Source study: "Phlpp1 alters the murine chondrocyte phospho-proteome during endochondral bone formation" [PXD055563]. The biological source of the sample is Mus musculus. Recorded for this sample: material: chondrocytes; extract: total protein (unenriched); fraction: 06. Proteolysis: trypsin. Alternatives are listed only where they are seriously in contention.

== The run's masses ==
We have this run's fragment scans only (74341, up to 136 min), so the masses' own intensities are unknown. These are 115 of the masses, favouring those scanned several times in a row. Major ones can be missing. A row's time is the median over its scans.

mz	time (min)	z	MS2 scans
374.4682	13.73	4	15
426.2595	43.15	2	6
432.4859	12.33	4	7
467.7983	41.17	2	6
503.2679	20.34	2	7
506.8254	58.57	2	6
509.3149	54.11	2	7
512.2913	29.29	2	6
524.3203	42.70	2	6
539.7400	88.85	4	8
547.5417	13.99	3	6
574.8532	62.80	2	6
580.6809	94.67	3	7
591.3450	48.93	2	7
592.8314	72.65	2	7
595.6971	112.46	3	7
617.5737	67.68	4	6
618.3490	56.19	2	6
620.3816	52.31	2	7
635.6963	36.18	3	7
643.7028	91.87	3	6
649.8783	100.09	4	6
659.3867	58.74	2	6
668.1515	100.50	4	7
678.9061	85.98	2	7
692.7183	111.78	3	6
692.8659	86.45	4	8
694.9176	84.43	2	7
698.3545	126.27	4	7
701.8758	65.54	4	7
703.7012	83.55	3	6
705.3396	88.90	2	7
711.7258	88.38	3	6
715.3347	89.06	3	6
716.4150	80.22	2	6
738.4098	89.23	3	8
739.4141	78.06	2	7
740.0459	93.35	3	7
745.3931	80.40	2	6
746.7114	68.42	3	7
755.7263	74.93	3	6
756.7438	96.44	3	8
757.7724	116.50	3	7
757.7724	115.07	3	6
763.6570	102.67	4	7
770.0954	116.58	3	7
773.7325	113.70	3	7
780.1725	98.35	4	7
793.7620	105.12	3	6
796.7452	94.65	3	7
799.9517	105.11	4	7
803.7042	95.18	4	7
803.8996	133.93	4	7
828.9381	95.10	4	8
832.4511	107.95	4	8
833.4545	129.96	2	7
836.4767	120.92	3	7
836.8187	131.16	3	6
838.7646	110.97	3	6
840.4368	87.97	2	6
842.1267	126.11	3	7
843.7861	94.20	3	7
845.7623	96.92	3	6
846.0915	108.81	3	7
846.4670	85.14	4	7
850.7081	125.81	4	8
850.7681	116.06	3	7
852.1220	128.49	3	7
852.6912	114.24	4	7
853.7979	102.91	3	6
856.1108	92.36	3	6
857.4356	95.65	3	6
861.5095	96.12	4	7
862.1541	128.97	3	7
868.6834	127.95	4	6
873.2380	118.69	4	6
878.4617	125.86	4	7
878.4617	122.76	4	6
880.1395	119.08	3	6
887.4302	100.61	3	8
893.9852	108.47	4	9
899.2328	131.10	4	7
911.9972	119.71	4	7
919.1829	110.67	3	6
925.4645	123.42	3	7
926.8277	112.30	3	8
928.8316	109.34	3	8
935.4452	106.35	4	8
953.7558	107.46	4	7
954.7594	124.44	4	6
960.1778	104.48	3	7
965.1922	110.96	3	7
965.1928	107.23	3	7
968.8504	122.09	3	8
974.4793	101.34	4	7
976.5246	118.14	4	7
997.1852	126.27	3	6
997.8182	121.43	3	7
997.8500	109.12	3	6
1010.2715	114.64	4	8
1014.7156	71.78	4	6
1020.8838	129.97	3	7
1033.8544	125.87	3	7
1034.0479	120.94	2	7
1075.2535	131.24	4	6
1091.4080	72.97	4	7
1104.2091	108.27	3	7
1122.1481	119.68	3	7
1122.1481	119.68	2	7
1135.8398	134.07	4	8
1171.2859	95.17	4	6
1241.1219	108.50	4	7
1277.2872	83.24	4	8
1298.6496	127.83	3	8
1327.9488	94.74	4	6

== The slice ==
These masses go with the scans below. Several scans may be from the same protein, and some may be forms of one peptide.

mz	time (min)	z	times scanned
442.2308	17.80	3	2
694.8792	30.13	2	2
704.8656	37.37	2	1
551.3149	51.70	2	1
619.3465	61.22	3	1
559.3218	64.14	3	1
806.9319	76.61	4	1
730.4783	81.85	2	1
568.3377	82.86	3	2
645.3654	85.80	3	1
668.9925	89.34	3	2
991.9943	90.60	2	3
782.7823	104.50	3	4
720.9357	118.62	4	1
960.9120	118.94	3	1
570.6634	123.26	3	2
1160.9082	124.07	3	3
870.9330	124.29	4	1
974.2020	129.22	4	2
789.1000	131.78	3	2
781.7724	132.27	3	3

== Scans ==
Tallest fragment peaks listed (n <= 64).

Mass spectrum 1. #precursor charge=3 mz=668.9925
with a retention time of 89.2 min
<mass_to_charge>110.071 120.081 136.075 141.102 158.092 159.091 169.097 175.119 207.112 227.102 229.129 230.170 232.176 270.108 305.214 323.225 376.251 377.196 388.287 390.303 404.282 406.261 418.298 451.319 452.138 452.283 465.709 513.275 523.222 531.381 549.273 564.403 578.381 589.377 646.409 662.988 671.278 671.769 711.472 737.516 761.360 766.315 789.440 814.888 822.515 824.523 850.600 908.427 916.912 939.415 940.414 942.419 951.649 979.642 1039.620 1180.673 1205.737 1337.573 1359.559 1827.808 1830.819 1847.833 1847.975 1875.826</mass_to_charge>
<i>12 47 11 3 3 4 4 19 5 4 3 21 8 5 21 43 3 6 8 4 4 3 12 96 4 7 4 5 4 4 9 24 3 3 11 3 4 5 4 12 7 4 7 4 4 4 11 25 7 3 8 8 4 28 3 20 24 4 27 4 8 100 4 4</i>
Assigned peaks: 120.081 imm(F); 158.092 y1-NH3+; 175.119 y1+; 229.129 y2-NH3+; 305.214 intact tag; 377.196 y3+; 390.303 a1+; 418.298 b1+; 452.138 int QGED[+21.9819]; 523.222 y9++; 531.381 b2+; 646.409 b3+; 662.988 precursor-H2O+++; 671.278 y12-H2O++; 671.769 y12-NH3++; 761.360 y7+; 908.427 y8+; 1359.559 y12+
First choice: [+304.2071]-ILDQGEDFPASEMAR with a sodium ion in place of a proton (+21.982 Da) (unlocalised)
How sure: probable

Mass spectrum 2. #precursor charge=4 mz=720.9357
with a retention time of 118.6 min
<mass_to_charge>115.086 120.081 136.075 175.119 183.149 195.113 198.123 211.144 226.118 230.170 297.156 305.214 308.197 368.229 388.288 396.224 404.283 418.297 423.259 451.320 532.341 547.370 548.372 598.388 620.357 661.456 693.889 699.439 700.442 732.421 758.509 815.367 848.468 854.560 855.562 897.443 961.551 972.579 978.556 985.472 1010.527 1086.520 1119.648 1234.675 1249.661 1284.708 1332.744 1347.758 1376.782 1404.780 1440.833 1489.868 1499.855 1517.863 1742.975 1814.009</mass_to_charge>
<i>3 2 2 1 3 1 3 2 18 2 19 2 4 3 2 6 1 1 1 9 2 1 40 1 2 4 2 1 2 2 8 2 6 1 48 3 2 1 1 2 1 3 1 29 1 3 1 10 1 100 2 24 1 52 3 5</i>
Assigned peaks: 120.081 imm(F); 183.149 int PL-CO; 195.113 int PP; 198.123 int PQ-CO; 211.144 int PL; 226.118 int PQ; 297.156 int PQA; 305.214 intact tag; 308.197 int LPP; 396.224 int GIPQ; 451.320 y1+; 548.372 y2+; 661.456 y3+; 693.889 b10-H2O++; 758.509 y4+; 855.562 y5+; 972.579 b6+; 1119.648 b7+; 1234.675 b8+; 1347.758 b9+; 1376.782 a10+; 1404.780 b10+; 1489.868 a11+; 1499.855 b11-H2O+; 1517.863 b11+; 1742.975 b13+; 1814.009 b14+
First choice: [+304.2071]-RPLEATFDLGIPQAVLPPLPK[+304.2071]
How sure: confident

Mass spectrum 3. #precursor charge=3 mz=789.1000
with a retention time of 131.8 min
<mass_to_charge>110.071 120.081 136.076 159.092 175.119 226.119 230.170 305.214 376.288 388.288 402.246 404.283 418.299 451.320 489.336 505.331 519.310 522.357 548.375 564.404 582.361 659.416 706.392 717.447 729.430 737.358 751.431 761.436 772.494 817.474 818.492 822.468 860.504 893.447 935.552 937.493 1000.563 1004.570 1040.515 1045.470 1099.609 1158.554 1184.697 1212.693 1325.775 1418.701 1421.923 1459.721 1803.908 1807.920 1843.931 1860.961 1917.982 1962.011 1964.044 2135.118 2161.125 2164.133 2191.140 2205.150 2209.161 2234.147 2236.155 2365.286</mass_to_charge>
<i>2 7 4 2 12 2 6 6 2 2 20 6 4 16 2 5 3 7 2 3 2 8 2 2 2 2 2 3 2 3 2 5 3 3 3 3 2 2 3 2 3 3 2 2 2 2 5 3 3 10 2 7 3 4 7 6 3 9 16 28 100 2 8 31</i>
Assigned peaks: no ion series assigned
First choice: none found

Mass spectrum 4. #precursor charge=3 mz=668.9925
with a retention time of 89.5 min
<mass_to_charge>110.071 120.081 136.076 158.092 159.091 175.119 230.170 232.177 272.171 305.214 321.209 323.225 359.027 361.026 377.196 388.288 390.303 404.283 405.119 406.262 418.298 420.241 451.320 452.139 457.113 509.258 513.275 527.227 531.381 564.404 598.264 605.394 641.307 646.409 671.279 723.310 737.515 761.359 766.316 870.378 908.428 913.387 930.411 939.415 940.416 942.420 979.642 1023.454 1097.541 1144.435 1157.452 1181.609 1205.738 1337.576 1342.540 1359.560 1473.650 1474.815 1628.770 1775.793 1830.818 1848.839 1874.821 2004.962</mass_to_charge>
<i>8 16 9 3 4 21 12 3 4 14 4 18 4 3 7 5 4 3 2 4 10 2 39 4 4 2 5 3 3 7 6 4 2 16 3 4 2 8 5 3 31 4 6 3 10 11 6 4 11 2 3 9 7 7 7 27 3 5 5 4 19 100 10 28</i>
Same precursor as scan 1 and at about the same time. A modification may sit on another residue here, which would move the fragments between the two sites. The peaks in common include that scan's b1+, b2+, b3+, y1+, y3+, y7+, y8+ and y12+.
Assigned peaks: 120.081 imm(F); 158.092 y1-NH3+; 175.119 y1+; 305.214 intact tag; 377.196 y3+; 390.303 a1+; 418.298 b1+; 452.139 int DQGE[+21.9819]; 531.381 b2+; 646.409 b3+; 671.279 y12-H2O++; 761.359 y7+; 908.428 y8+; 1023.454 y9+; 1097.541 b7+; 1157.452 y10-NH3+; 1342.540 y12-NH3+; 1359.560 y12+; 1628.770 b12+; 2004.962 precursor+
First choice: [+304.2071]-ILDQGEDFPASEMAR, carrying a sodium ion in place of a proton (+21.982 Da) at an undetermined site
How sure: probable

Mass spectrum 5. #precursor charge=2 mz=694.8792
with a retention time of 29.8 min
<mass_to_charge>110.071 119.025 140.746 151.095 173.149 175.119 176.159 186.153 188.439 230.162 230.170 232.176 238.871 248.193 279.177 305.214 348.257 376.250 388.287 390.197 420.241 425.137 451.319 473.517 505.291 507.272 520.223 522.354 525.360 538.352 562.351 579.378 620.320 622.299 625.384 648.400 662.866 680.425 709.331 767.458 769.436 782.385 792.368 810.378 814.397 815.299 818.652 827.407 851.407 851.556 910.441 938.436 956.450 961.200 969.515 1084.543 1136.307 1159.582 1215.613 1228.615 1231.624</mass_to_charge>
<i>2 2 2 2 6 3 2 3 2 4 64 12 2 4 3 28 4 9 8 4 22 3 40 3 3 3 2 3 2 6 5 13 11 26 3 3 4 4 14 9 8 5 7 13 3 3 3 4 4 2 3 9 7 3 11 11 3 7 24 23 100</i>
Assigned peaks: 305.214 intact tag; 420.241 b1+; 451.319 y1+; 507.272 b2+; 562.351 y2-NH3+; 579.378 y2+; 622.299 b3+; 680.425 y3+; 709.331 b4+; 767.458 y4+; 782.385 a5+; 792.368 b5-H2O+; 810.378 b5+; 910.441 a6+; 938.436 b6+; 969.515 y6+
First choice: [+304.2071]-DSDSTQK[+304.2071]
How sure: confident
Further peaks fit a co-eluting peptide: [+304.2071]-AEDGSSSK[+304.2071], 2+, precursor 694.88. Ions: 505.291 b2+; 538.352 y2+; 620.320 b3+; 625.384 y3+; 769.436 y5+; 851.407 b6+

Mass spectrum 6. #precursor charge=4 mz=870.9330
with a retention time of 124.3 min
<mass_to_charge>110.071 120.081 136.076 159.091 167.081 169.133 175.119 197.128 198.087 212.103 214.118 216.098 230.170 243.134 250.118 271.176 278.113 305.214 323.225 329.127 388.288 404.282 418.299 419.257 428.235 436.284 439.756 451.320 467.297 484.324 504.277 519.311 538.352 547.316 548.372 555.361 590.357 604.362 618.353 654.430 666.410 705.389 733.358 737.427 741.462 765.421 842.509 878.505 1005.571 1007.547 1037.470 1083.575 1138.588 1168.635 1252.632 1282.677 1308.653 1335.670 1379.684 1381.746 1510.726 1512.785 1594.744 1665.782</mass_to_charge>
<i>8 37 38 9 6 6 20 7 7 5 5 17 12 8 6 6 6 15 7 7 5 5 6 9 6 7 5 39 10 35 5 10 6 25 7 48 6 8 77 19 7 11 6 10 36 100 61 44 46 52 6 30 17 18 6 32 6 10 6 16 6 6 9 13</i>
Assigned peaks: 120.081 imm(F); 136.076 imm(Y); 169.133 int PV-CO; 175.119 y1+; 197.128 int PV; 198.087 int NT-H2O; 214.118 int VN; 216.098 int NT; 243.134 int IE; 250.118 int NY-CO; 271.176 y2-NH3+; 278.113 int NY; 305.214 intact tag; 419.257 b1+; 467.297 y4-NH3+; 484.324 y4+; 547.316 b2+; 555.361 y5+; 590.357 a3+; 618.353 b3+; 654.430 y6+; 737.427 a4+; 741.462 y7+; 765.421 b4+; 842.509 y8+; 878.505 b5+; 1005.571 y9+; 1007.547 b6+; 1138.588 b7+; 1168.635 y10+; 1252.632 b8+; 1282.677 y11+; 1335.670 b9-H2O+; 1381.746 y12+; 1512.785 y13+; 1594.744 b11-NH3+; 1665.782 b12-NH3+
First choice: [+304.2071]-NQAFIEMNTEEAANTMVNYYTSVAPVLR
How sure: confident

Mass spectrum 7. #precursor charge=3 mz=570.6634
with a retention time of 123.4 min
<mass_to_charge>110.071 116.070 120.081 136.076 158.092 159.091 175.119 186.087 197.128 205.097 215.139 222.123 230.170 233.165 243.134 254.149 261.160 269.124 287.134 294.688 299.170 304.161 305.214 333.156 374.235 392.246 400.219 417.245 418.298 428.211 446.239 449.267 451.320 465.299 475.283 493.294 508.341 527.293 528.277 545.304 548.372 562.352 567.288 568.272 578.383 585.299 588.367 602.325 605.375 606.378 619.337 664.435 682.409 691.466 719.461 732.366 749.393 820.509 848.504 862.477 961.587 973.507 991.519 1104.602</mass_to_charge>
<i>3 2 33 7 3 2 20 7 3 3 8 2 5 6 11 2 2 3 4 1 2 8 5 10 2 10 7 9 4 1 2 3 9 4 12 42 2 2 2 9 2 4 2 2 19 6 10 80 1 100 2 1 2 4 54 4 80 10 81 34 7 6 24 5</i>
Assigned peaks: 120.081 imm(F); 158.092 y1-NH3+; 175.119 y1+; 186.087 int GQ; 197.128 int TL-H2O; 205.097 int FG; 215.139 int TL; 233.165 int LF-CO; 243.134 int LE; 261.160 int LF; 287.134 y2-NH3+; 299.170 int GQI; 304.161 y2+; 305.214 intact tag; 333.156 int FGQ; 392.246 b1+; 400.219 y3-NH3+; 417.245 y3+; 428.211 int GQIE; 446.239 int LFGQ; 465.299 a2+; 475.283 b2-H2O+; 493.294 b2+; 527.293 y4-H2O+; 528.277 y4-NH3+; 545.304 y4+; 578.383 a3+; 585.299 y5-NH3+; 588.367 b3-H2O+; 602.325 y5+; 606.378 b3+; 691.466 a4+; 719.461 b4+; 732.366 y6-NH3+; 749.393 y6+; 820.509 a5+; 848.504 b5+; 862.477 y7+; 961.587 b6+; 973.507 y8-H2O+; 991.519 y8+; 1104.602 y9+
First choice: [+304.2071]-STLLELFGQIER
How sure: confident

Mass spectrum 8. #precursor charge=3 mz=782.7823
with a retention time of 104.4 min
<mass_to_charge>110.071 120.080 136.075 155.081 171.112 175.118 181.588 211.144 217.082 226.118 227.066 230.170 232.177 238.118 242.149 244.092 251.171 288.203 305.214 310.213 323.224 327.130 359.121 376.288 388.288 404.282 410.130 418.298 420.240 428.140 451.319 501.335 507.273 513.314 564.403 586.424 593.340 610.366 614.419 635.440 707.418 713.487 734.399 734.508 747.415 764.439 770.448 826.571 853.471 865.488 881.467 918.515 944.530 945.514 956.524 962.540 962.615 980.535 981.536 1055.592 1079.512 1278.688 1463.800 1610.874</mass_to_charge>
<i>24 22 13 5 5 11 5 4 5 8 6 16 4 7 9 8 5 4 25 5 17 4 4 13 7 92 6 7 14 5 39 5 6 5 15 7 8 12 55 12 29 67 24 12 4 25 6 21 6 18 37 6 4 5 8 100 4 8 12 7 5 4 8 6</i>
Assigned peaks: 155.081 int GP; 175.118 y1+; 211.144 int PI; 226.118 int PQ; 242.149 int IQ; 244.092 int QD; 288.203 y2+; 305.214 intact tag; 310.213 int PIV; 359.121 int QDD; 376.288 a1+; 404.282 b1+; 501.335 b2+; 513.314 y4+; 586.424 a3+; 593.340 y5-NH3+; 610.366 y5+; 614.419 b3+; 707.418 y6+; 713.487 b4+; 747.415 y7-NH3+; 764.439 y7+; 826.571 b5+; 865.488 y8+; 944.530 y9-H2O+; 945.514 y9-NH3+; 962.540 y9+
First choice: [+304.2071]-VPIVIQDDSLPTGPPPQIR
How sure: confident

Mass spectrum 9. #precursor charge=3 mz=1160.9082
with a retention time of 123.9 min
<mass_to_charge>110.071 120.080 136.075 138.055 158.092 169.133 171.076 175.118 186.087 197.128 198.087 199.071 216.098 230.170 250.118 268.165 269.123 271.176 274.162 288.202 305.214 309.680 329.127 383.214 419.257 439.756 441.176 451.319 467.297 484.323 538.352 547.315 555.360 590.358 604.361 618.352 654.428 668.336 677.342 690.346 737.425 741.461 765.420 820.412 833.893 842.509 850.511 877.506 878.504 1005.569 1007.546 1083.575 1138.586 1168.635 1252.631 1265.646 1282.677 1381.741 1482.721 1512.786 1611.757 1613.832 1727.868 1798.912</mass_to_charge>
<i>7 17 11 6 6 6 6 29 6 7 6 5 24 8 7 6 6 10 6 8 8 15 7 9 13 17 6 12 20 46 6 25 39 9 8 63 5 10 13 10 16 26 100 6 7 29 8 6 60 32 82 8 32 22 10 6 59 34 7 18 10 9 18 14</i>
Same neutral mass as scan 6, at another charge and at about the same time. Shared peaks include that scan's y6+, y7+, y8+, y9+, y10+, y11+, y12+ and y13+.
Assigned peaks: 120.080 imm(F); 136.075 imm(Y); 158.092 y1-NH3+; 169.133 int PV-CO; 175.118 y1+; 186.087 int AN; 197.128 int PV; 198.087 int NT-H2O; 216.098 int NT; 268.165 int VAP; 271.176 y2-NH3+; 288.202 y2+; 305.214 intact tag; 419.257 b1+; 441.176 int NYY; 467.297 y4-NH3+; 484.323 y4+; 547.315 b2+; 555.360 y5+; 590.358 a3+; 618.352 b3+; 654.428 y6+; 737.425 a4+; 741.461 y7+; 765.420 b4+; 842.509 y8+; 850.511 a5+; 878.504 b5+; 1005.569 y9+; 1007.546 b6+; 1138.586 b7+; 1168.635 y10+; 1252.631 b8+; 1265.646 y11-NH3+; 1282.677 y11+; 1381.741 y12+; 1482.721 b10+; 1512.786 y13+; 1611.757 b11+; 1613.832 y14+; 1727.868 y15+; 1798.912 y16+
First choice: [+304.2071]-NQAFIEMNTEEAANTMVNYYTSVAPVLR
How sure: confident

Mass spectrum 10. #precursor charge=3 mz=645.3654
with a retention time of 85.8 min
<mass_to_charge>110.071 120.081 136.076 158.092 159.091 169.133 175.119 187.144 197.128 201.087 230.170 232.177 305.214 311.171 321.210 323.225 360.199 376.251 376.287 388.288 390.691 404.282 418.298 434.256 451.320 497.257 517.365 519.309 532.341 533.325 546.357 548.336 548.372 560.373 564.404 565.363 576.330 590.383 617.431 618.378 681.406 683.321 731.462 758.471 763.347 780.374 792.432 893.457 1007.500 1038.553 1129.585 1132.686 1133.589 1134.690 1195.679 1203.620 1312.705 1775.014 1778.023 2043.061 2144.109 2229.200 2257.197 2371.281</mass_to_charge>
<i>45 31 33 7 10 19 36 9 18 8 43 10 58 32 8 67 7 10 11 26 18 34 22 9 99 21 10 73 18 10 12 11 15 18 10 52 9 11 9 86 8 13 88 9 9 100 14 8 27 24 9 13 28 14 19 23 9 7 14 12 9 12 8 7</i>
Assigned peaks: no ion series assigned
First choice: unidentified

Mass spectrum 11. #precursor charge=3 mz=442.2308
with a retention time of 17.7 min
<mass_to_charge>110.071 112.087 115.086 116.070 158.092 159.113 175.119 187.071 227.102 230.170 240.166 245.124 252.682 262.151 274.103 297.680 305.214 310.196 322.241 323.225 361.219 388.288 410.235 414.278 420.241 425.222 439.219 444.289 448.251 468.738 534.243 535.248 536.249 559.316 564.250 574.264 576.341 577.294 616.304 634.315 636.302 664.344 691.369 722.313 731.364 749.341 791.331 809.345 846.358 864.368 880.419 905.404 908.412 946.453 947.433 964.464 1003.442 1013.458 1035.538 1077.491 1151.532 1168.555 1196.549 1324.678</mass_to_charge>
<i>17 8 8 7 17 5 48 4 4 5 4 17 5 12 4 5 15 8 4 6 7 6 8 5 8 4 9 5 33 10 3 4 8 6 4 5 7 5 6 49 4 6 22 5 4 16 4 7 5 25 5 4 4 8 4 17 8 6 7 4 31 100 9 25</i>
Assigned peaks: 112.087 imm(R-NH3); 158.092 y1-NH3+; 175.119 y1+; 187.071 int GE; 245.124 y2-NH3+; 262.151 y2+; 274.103 int GES; 305.214 intact tag; 361.219 y3+; 439.219 b5++; 448.251 y4+; 559.316 b2-NH3+; 576.341 b2+; 577.294 y5+; 616.304 y6-H2O+; 634.315 y6+; 691.369 b3+; 731.364 b4-NH3+; 749.341 y7+; 846.358 y8-H2O+; 864.368 y8+; 946.453 b6-H2O+; 947.433 b6-NH3+; 964.464 b6+; 1324.678 precursor+
First choice: [+304.2071]-RDDGESVSR
How sure: confident

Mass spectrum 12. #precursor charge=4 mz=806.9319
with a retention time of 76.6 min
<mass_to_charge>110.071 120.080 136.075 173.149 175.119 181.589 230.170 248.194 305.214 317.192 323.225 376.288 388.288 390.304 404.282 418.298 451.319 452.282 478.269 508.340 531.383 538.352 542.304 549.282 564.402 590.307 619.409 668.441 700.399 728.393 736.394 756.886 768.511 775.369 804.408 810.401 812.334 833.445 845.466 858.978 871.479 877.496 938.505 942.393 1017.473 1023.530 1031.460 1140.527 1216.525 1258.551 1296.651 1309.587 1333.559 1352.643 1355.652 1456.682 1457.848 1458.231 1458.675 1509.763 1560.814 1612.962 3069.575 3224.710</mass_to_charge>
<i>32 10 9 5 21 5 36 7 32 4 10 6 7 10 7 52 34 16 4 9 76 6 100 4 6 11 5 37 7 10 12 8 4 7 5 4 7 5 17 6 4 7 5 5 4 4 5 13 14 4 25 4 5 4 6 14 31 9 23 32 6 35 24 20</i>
Assigned peaks: 120.080 imm(F); 136.075 imm(Y); 305.214 intact tag; 451.319 y1+; 452.282 b1+; 478.269 b5++; 538.352 y2+; 700.399 a3+; 728.393 b3+; 845.466 y5+; 938.505 b5-NH3+; 1296.651 b8+; 1509.763 b10+; 3224.710 precursor+
First choice: [+304.2071]-FFEARPEDVNPPK[+304.2071]EDYGSSK[+304.2071]
How sure: probable

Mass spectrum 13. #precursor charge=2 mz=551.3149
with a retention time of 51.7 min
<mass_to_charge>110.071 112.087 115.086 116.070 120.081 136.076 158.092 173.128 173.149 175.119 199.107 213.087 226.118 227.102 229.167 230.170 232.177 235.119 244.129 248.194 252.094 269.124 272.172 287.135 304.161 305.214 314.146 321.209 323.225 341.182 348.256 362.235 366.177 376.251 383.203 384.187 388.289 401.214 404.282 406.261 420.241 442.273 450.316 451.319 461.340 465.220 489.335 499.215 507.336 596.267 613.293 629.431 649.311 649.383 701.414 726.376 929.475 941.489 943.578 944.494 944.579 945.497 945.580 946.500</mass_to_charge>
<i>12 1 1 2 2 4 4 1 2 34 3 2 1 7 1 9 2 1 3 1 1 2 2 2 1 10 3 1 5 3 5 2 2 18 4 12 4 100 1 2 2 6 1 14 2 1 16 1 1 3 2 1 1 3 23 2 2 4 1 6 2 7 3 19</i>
Assigned peaks: 112.087 imm(R-NH3); 158.092 y1-NH3+; 175.119 y1+; 199.107 int PE-CO; 213.087 int PD; 227.102 int PE; 287.135 y2-NH3+; 304.161 y2+; 305.214 intact tag; 348.256 a1+; 376.251 b1+; 383.203 y3-H2O+; 384.187 y3-NH3+; 401.214 y3+; 461.340 a2+; 489.335 b2+; 499.215 y4-NH3+; 596.267 y5-NH3+; 613.293 y5+; 701.414 b4+; 726.376 y6+
First choice: [+304.2071]-ALPDPER
How sure: confident

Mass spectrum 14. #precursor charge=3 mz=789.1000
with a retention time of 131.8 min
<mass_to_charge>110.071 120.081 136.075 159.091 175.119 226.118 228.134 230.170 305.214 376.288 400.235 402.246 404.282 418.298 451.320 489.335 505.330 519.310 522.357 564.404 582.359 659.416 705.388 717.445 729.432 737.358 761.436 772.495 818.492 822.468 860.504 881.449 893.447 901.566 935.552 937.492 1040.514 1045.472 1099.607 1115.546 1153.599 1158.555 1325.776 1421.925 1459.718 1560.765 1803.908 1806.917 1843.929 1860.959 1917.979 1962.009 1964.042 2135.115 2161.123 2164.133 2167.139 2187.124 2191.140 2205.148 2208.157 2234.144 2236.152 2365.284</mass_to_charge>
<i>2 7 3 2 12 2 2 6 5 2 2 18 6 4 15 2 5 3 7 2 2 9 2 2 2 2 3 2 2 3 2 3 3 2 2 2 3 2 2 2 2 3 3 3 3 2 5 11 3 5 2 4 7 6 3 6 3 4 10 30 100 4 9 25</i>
Assigned peaks: no ion series assigned
First choice: unidentified

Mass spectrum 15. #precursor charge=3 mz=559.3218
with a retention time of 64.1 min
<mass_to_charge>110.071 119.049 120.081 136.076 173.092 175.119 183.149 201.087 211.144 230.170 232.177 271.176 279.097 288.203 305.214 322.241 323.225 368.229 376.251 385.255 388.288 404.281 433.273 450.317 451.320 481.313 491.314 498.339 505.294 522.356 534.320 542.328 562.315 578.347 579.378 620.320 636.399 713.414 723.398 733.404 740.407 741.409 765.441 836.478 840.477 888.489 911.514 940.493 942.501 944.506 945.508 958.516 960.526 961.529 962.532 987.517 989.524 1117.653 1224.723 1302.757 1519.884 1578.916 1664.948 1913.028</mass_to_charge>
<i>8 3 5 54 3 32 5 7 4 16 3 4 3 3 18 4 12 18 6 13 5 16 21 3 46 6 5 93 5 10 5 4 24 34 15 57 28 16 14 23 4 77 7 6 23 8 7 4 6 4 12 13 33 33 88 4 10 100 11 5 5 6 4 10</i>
Assigned peaks: 136.076 imm(Y); 305.214 intact tag; 404.281 b1+; 451.320 y1+; 491.314 b2+; 522.356 y2+; 578.347 b3+; 579.378 y3+; 636.399 y4+; 713.414 a4+; 723.398 b4-H2O+; 741.409 b4+; 765.441 y5+; 836.478 y6+; 840.477 b5+; 911.514 b6+
First choice: [+304.2071]-VSSYVAEGGAK[+304.2071]
How sure: confident
Further peaks fit a co-eluting peptide: [+304.2071]-AEDLPLR, 2+, precursor 559.33. Ions: 175.119 y1+; 288.203 y2+; 385.255 y3+; 498.339 y4+; 505.294 b2+; 620.320 b3+; 733.404 b4+

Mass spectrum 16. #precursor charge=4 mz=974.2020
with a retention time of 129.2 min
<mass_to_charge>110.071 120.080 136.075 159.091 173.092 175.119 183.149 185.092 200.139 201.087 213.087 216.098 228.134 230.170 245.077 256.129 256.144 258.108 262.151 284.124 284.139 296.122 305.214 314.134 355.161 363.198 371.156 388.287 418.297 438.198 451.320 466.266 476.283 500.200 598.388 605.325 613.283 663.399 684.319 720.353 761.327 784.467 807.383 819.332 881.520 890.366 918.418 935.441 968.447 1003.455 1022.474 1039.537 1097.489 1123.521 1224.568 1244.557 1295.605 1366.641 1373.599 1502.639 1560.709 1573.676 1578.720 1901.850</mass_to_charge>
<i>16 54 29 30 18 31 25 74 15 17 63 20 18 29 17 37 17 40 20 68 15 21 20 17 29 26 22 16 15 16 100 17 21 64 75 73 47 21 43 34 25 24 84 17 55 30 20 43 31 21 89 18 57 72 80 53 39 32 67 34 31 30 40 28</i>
Assigned peaks: 110.071 imm(H); 120.080 imm(F); 173.092 int AT; 175.119 y1+; 185.092 b2+; 201.087 int EA; 213.087 int PD; 216.098 int TN; 228.134 a3+; 245.077 int DE; 256.129 b3+; 258.108 int AAD; 262.151 y2+; 284.124 int PDA; 296.122 int TPD-H2O; 314.134 int TPD; 355.161 int PDAA; 363.198 y3+; 371.156 b4+; 476.283 y4+; 500.200 b5+; 605.325 y5+; 613.283 b6+; 684.319 b7+; 720.353 y6+; 807.383 y7+; 918.418 y8-NH3+; 935.441 y8+; 968.447 b9+; 1022.474 y9+; 1097.489 b10+; 1123.521 y10+; 1224.568 y11+; 1244.557 b11+; 1295.605 y12+; 1366.641 y13+; 1373.599 b12+; 1502.639 b13+; 1560.709 y15-H2O+; 1573.676 b14+; 1578.720 y15+; 1901.850 b17+
First choice: [+42.0106]-AAADELAFHEFEEATNLLAETPDAATTSQSDELTSR
How sure: confident

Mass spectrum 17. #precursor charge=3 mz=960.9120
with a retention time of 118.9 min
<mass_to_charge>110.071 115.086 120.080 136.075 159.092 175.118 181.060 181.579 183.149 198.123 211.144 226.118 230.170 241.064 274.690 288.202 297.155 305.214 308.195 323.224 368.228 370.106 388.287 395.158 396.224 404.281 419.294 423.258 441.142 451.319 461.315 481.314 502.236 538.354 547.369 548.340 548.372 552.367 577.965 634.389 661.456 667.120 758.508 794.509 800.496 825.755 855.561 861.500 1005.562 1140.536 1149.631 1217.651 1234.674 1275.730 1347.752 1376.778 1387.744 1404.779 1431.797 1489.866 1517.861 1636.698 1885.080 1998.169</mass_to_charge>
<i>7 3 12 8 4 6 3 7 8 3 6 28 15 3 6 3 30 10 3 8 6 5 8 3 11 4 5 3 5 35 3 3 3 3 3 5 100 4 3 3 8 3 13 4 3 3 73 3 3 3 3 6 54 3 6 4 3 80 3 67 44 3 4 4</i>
Same neutral mass as scan 2, in a different charge state and at about the same time. Shared peaks include scan 2's b9+, b10+, b11+, y1+, y2+, y3+, y4+ and y5+.
Assigned peaks: 120.080 imm(F); 183.149 int PL-CO; 198.123 int PQ-CO; 211.144 int PL; 226.118 int PQ; 274.690 y2++; 297.155 int PQA; 305.214 intact tag; 308.195 int LPP; 396.224 int GIPQ; 451.319 y1+; 461.315 b1+; 548.372 y2+; 661.456 y3+; 758.508 y4+; 800.496 b4+; 855.561 y5+; 1217.651 b8-NH3+; 1234.674 b8+; 1347.752 b9+; 1376.778 a10+; 1387.744 b10-NH3+; 1404.779 b10+; 1489.866 a11+; 1517.861 b11+
First choice: [+304.2071]-RPLEATFDLGIPQAVLPPLPK[+304.2071]
How sure: confident

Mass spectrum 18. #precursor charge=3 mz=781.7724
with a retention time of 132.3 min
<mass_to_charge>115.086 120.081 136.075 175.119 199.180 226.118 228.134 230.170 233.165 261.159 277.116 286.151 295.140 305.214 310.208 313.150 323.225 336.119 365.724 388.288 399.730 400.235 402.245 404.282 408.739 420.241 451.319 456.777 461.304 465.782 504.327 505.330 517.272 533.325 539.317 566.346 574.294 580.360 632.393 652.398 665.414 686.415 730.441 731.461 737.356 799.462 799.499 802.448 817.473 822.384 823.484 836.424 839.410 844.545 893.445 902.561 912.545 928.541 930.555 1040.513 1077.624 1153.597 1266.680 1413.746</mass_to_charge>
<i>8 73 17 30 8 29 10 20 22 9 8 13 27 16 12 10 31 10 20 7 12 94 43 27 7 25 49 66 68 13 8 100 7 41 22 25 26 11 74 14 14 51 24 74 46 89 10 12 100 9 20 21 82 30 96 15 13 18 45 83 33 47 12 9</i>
Assigned peaks: 120.081 imm(F); 136.075 imm(Y); 175.119 y1+; 226.118 int PQ; 228.134 int VQ; 233.165 int LF-CO; 261.159 int LF; 286.151 y2-NH3+; 295.140 int PQS-H2O; 305.214 intact tag; 313.150 int PQS; 336.119 int YGD; 402.245 y3+; 404.282 b1+; 505.330 b2+; 517.272 y4+; 574.294 y5+; 730.441 b4+; 737.356 y6+; 799.462 b5-H2O+; 817.473 b5+; 836.424 y7+; 893.445 y8+; 902.561 a6+; 912.545 b6-H2O+; 930.555 b6+; 1040.513 y9+; 1077.624 b7+; 1153.597 y10+; 1266.680 y11+; 1413.746 y12+
First choice: [+304.2071]-VTPQSLFILFGVYGDVQR
How sure: confident

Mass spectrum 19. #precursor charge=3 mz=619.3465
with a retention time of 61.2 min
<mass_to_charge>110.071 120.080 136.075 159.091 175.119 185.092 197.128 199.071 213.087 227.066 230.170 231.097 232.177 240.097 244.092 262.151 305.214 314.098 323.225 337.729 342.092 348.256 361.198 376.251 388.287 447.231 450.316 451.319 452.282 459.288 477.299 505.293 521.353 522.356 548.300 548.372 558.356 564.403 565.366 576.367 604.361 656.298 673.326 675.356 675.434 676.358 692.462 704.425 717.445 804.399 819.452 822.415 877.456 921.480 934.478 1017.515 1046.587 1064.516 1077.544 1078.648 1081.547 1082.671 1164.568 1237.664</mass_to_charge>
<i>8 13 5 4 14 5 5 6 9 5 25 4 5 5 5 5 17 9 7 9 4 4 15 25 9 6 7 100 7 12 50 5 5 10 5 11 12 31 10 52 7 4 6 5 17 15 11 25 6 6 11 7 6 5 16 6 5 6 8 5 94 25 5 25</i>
Assigned peaks: 213.087 int TE-H2O; 231.097 int TE; 244.092 int QD; 305.214 intact tag; 348.256 a1+; 376.251 b1+; 451.319 y1+; 459.288 b2-H2O+; 477.299 b2+; 548.372 a3+; 558.356 b3-H2O+; 564.403 y2+; 576.367 b3+; 675.434 y3-NH3+; 692.462 y3+; 704.425 b4+; 819.452 b5+; 934.478 b6+; 1017.515 b7-H2O+; 1164.568 b8+
First choice: [+304.2071]-ATVQDDTEQLK[+304.2071]
How sure: confident

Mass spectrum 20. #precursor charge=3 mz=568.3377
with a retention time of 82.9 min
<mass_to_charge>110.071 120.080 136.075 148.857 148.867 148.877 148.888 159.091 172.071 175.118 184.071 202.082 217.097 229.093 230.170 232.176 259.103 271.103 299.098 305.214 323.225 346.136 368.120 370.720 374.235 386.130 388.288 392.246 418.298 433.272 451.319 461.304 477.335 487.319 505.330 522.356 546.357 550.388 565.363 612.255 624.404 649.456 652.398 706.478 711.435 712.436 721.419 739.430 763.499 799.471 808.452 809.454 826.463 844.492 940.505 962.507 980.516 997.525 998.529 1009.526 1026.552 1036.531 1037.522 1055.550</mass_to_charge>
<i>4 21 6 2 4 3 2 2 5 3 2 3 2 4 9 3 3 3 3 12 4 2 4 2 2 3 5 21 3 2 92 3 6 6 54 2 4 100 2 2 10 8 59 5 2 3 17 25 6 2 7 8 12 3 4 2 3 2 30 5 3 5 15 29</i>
Assigned peaks: 120.080 imm(F); 172.071 int NG; 184.071 int SN-H2O; 202.082 int SN; 229.093 int NGG; 259.103 int SNG; 305.214 intact tag; 346.136 int SSNG; 392.246 b1+; 451.319 y1+; 477.335 a2+; 487.319 b2-H2O+; 505.330 b2+; 550.388 y2+; 624.404 a3+; 649.456 y3+; 652.398 b3+; 706.478 y4+; 711.435 a4+; 721.419 b4-H2O+; 739.430 b4+; 763.499 y5+; 808.452 b5-H2O+; 826.463 b5+; 940.505 b6+; 997.525 b7+; 1036.531 b8-H2O+; 1037.522 b8-NH3+
First choice: [+304.2071]-SLFSSNGGVVK[+304.2071]
How sure: confident

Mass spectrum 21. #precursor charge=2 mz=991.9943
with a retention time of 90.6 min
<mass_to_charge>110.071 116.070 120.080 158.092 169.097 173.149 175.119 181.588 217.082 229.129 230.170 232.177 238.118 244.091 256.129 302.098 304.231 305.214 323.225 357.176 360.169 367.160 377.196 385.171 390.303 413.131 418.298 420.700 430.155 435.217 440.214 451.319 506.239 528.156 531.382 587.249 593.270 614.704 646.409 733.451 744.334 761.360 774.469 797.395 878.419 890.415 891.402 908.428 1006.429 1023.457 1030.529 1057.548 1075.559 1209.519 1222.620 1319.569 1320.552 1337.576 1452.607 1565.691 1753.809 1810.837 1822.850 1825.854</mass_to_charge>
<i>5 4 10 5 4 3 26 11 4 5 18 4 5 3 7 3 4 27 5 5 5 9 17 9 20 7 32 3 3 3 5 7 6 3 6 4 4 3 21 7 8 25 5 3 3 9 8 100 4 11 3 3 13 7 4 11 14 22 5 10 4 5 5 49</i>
Against scan 1, this peptide measures about 21.98 Da lighter. Recurring here: that scan's b1+, b2+, b3+, y1+, y3+, y7+ and y8+. Shifted by that mass: scan 1's y12+ to 1337.576.
Assigned peaks: 120.080 imm(F); 158.092 y1-NH3+; 169.097 int PA; 175.119 y1+; 217.082 int SE; 229.129 y2-NH3+; 238.118 int PAS-H2O; 244.091 int DQ; 256.129 int PAS; 302.098 int GED; 305.214 intact tag; 357.176 int LDQ; 360.169 y3-NH3+; 377.196 y3+; 385.171 int PASE; 390.303 a1+; 418.298 b1+; 430.155 int DQGE; 506.239 y4+; 531.382 b2+; 587.249 int PASEMA; 593.270 y5+; 646.409 b3+; 744.334 y7-NH3+; 761.360 y7+; 774.469 b4+; 890.415 y8-H2O+; 891.402 y8-NH3+; 908.428 y8+; 1006.429 y9-NH3+; 1023.457 y9+; 1057.548 b7-H2O+; 1075.559 b7+; 1209.519 y11+; 1222.620 b8+; 1319.569 y12-H2O+; 1320.552 y12-NH3+; 1337.576 y12+; 1452.607 y13+; 1565.691 y14+
First choice: [+304.2071]-ILDQGEDFPASEMAR
How sure: confident

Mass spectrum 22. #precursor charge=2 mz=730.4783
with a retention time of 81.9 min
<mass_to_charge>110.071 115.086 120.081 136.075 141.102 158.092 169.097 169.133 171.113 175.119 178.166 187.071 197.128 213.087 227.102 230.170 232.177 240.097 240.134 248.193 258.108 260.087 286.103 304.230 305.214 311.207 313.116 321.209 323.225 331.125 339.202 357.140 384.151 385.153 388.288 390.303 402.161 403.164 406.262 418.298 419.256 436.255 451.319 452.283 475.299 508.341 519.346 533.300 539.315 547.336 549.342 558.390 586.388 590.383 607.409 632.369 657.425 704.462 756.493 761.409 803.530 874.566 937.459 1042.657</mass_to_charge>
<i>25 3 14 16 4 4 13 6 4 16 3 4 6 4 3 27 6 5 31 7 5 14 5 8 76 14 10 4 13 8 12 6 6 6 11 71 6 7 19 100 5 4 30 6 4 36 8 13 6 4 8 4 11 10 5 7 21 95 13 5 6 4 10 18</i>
Assigned peaks: 141.102 int PA-CO; 169.097 int PA; 169.133 int VP-CO; 171.113 int AV; 197.128 int VP; 240.134 int PAA; 305.214 intact tag; 339.202 int PAAV; 390.303 a1+; 418.298 b1+; 436.255 int PAAVP; 451.319 y1+; 508.341 y2+; 558.390 a3+; 586.388 b3+; 590.383 y3-NH3+; 607.409 y3+; 657.425 b4+; 704.462 y4+; 756.493 b5+; 803.530 y5+; 874.566 y6+; 1042.657 y8+
First choice: [+304.2071]-IPAAVPVGK[+304.2071]
How sure: confident

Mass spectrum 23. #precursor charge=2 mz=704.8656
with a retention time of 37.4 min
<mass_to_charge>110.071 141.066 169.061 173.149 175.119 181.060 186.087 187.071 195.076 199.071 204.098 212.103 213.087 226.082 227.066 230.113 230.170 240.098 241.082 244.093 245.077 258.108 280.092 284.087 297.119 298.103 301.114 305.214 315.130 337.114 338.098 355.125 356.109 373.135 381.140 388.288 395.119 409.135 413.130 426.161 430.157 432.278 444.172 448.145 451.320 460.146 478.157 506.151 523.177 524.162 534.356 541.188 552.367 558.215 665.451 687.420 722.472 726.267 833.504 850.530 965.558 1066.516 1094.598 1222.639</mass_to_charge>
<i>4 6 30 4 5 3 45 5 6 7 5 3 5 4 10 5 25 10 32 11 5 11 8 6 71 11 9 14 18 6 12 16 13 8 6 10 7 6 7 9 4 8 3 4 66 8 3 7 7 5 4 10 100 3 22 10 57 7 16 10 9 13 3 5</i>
Assigned peaks: 169.061 b2-H2O+; 186.087 int GQ; 187.071 b2+; 227.066 int ED-H2O; 230.113 int QE-CO; 240.098 int QE-H2O; 244.093 int DQ; 245.077 int ED; 258.108 int QE; 297.119 b3-H2O+; 298.103 b3-NH3+; 301.114 int DQG; 305.214 intact tag; 315.130 b3+; 355.125 int QED-H2O; 373.135 int QED; 426.161 b4-H2O+; 430.157 int GQED; 444.172 b4+; 451.320 y1+; 534.356 y2-H2O+; 541.188 b5-H2O+; 552.367 y2+; 665.451 y3+; 722.472 y4+; 726.267 b7-H2O+; 833.504 y5-NH3+; 850.530 y5+; 965.558 y6+; 1094.598 y7+
First choice: EGQEDQGLTK[+304.2071]
How sure: confident

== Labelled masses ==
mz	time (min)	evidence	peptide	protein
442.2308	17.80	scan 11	[+304.2071]-RDDGESVSR	Pop1
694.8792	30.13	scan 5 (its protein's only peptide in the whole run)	[+304.2071]-DSDSTQK[+304.2071]	Rhbdf1 (rests on one peptide)
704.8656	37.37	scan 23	EGQEDQGLTK[+304.2071]	Ptbp1 (or a close relative)
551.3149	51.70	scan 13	[+304.2071]-ALPDPER	Pop1
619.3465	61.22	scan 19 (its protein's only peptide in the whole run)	[+304.2071]-ATVQDDTEQLK[+304.2071]	Adnp (rests on one peptide)
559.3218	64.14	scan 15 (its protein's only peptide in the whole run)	[+304.2071]-VSSYVAEGGAK[+304.2071]	Aldh16a1 (rests on one peptide)
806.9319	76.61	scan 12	[+304.2071]-FFEARPEDVNPPK[+304.2071]EDYGSSK[+304.2071]	Sh3pxd2a
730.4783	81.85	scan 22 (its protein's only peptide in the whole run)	[+304.2071]-IPAAVPVGK[+304.2071]	Jam3 (rests on one peptide)
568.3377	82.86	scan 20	[+304.2071]-SLFSSNGGVVK[+304.2071]	Ptbp1
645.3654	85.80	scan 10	unknown	-
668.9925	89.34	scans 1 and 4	[+304.2071]-ILDQGEDFPASEMAR + a sodium ion in place of a proton (+21.982 Da) (site open)	Erp29
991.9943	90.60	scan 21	[+304.2071]-ILDQGEDFPASEMAR	Erp29
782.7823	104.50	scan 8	[+304.2071]-VPIVIQDDSLPTGPPPQIR	Szrd1
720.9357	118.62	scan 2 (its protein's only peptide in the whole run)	[+304.2071]-RPLEATFDLGIPQAVLPPLPK[+304.2071]	Mbnl1 (rests on one peptide)
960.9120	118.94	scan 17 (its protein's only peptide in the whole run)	[+304.2071]-RPLEATFDLGIPQAVLPPLPK[+304.2071]	Mbnl1 (rests on one peptide)
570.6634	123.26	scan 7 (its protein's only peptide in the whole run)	[+304.2071]-STLLELFGQIER	Wdr37 (rests on one peptide)
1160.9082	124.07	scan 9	[+304.2071]-NQAFIEMNTEEAANTMVNYYTSVAPVLR	Ptbp1
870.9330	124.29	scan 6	[+304.2071]-NQAFIEMNTEEAANTMVNYYTSVAPVLR	Ptbp1
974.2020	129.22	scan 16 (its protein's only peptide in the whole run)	[+42.0106]-AAADELAFHEFEEATNLLAETPDAATTSQSDELTSR	Yipf2 (rests on one peptide)
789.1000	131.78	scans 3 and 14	unknown	-
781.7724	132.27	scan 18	[+304.2071]-VTPQSLFILFGVYGDVQR	Ptbp1

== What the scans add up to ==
- Scans 6, 9, 18, 20 and 23: 4 peptides of Polypyrimidine tract-binding protein 1 (Ptbp1, P17225). These scans cover residues 94-121, 373-390, 443-452 and 496-506 of its 555 residues. 1 of the peptides could also come from a close relative.
- Scans 11 and 13: 2 peptides of Processing of 1, ribonuclease P/MRP family, (S. cerevisiae) (Pop1, Q8K205). These scans cover residues 387-395 and 523-529 of its 1045 residues.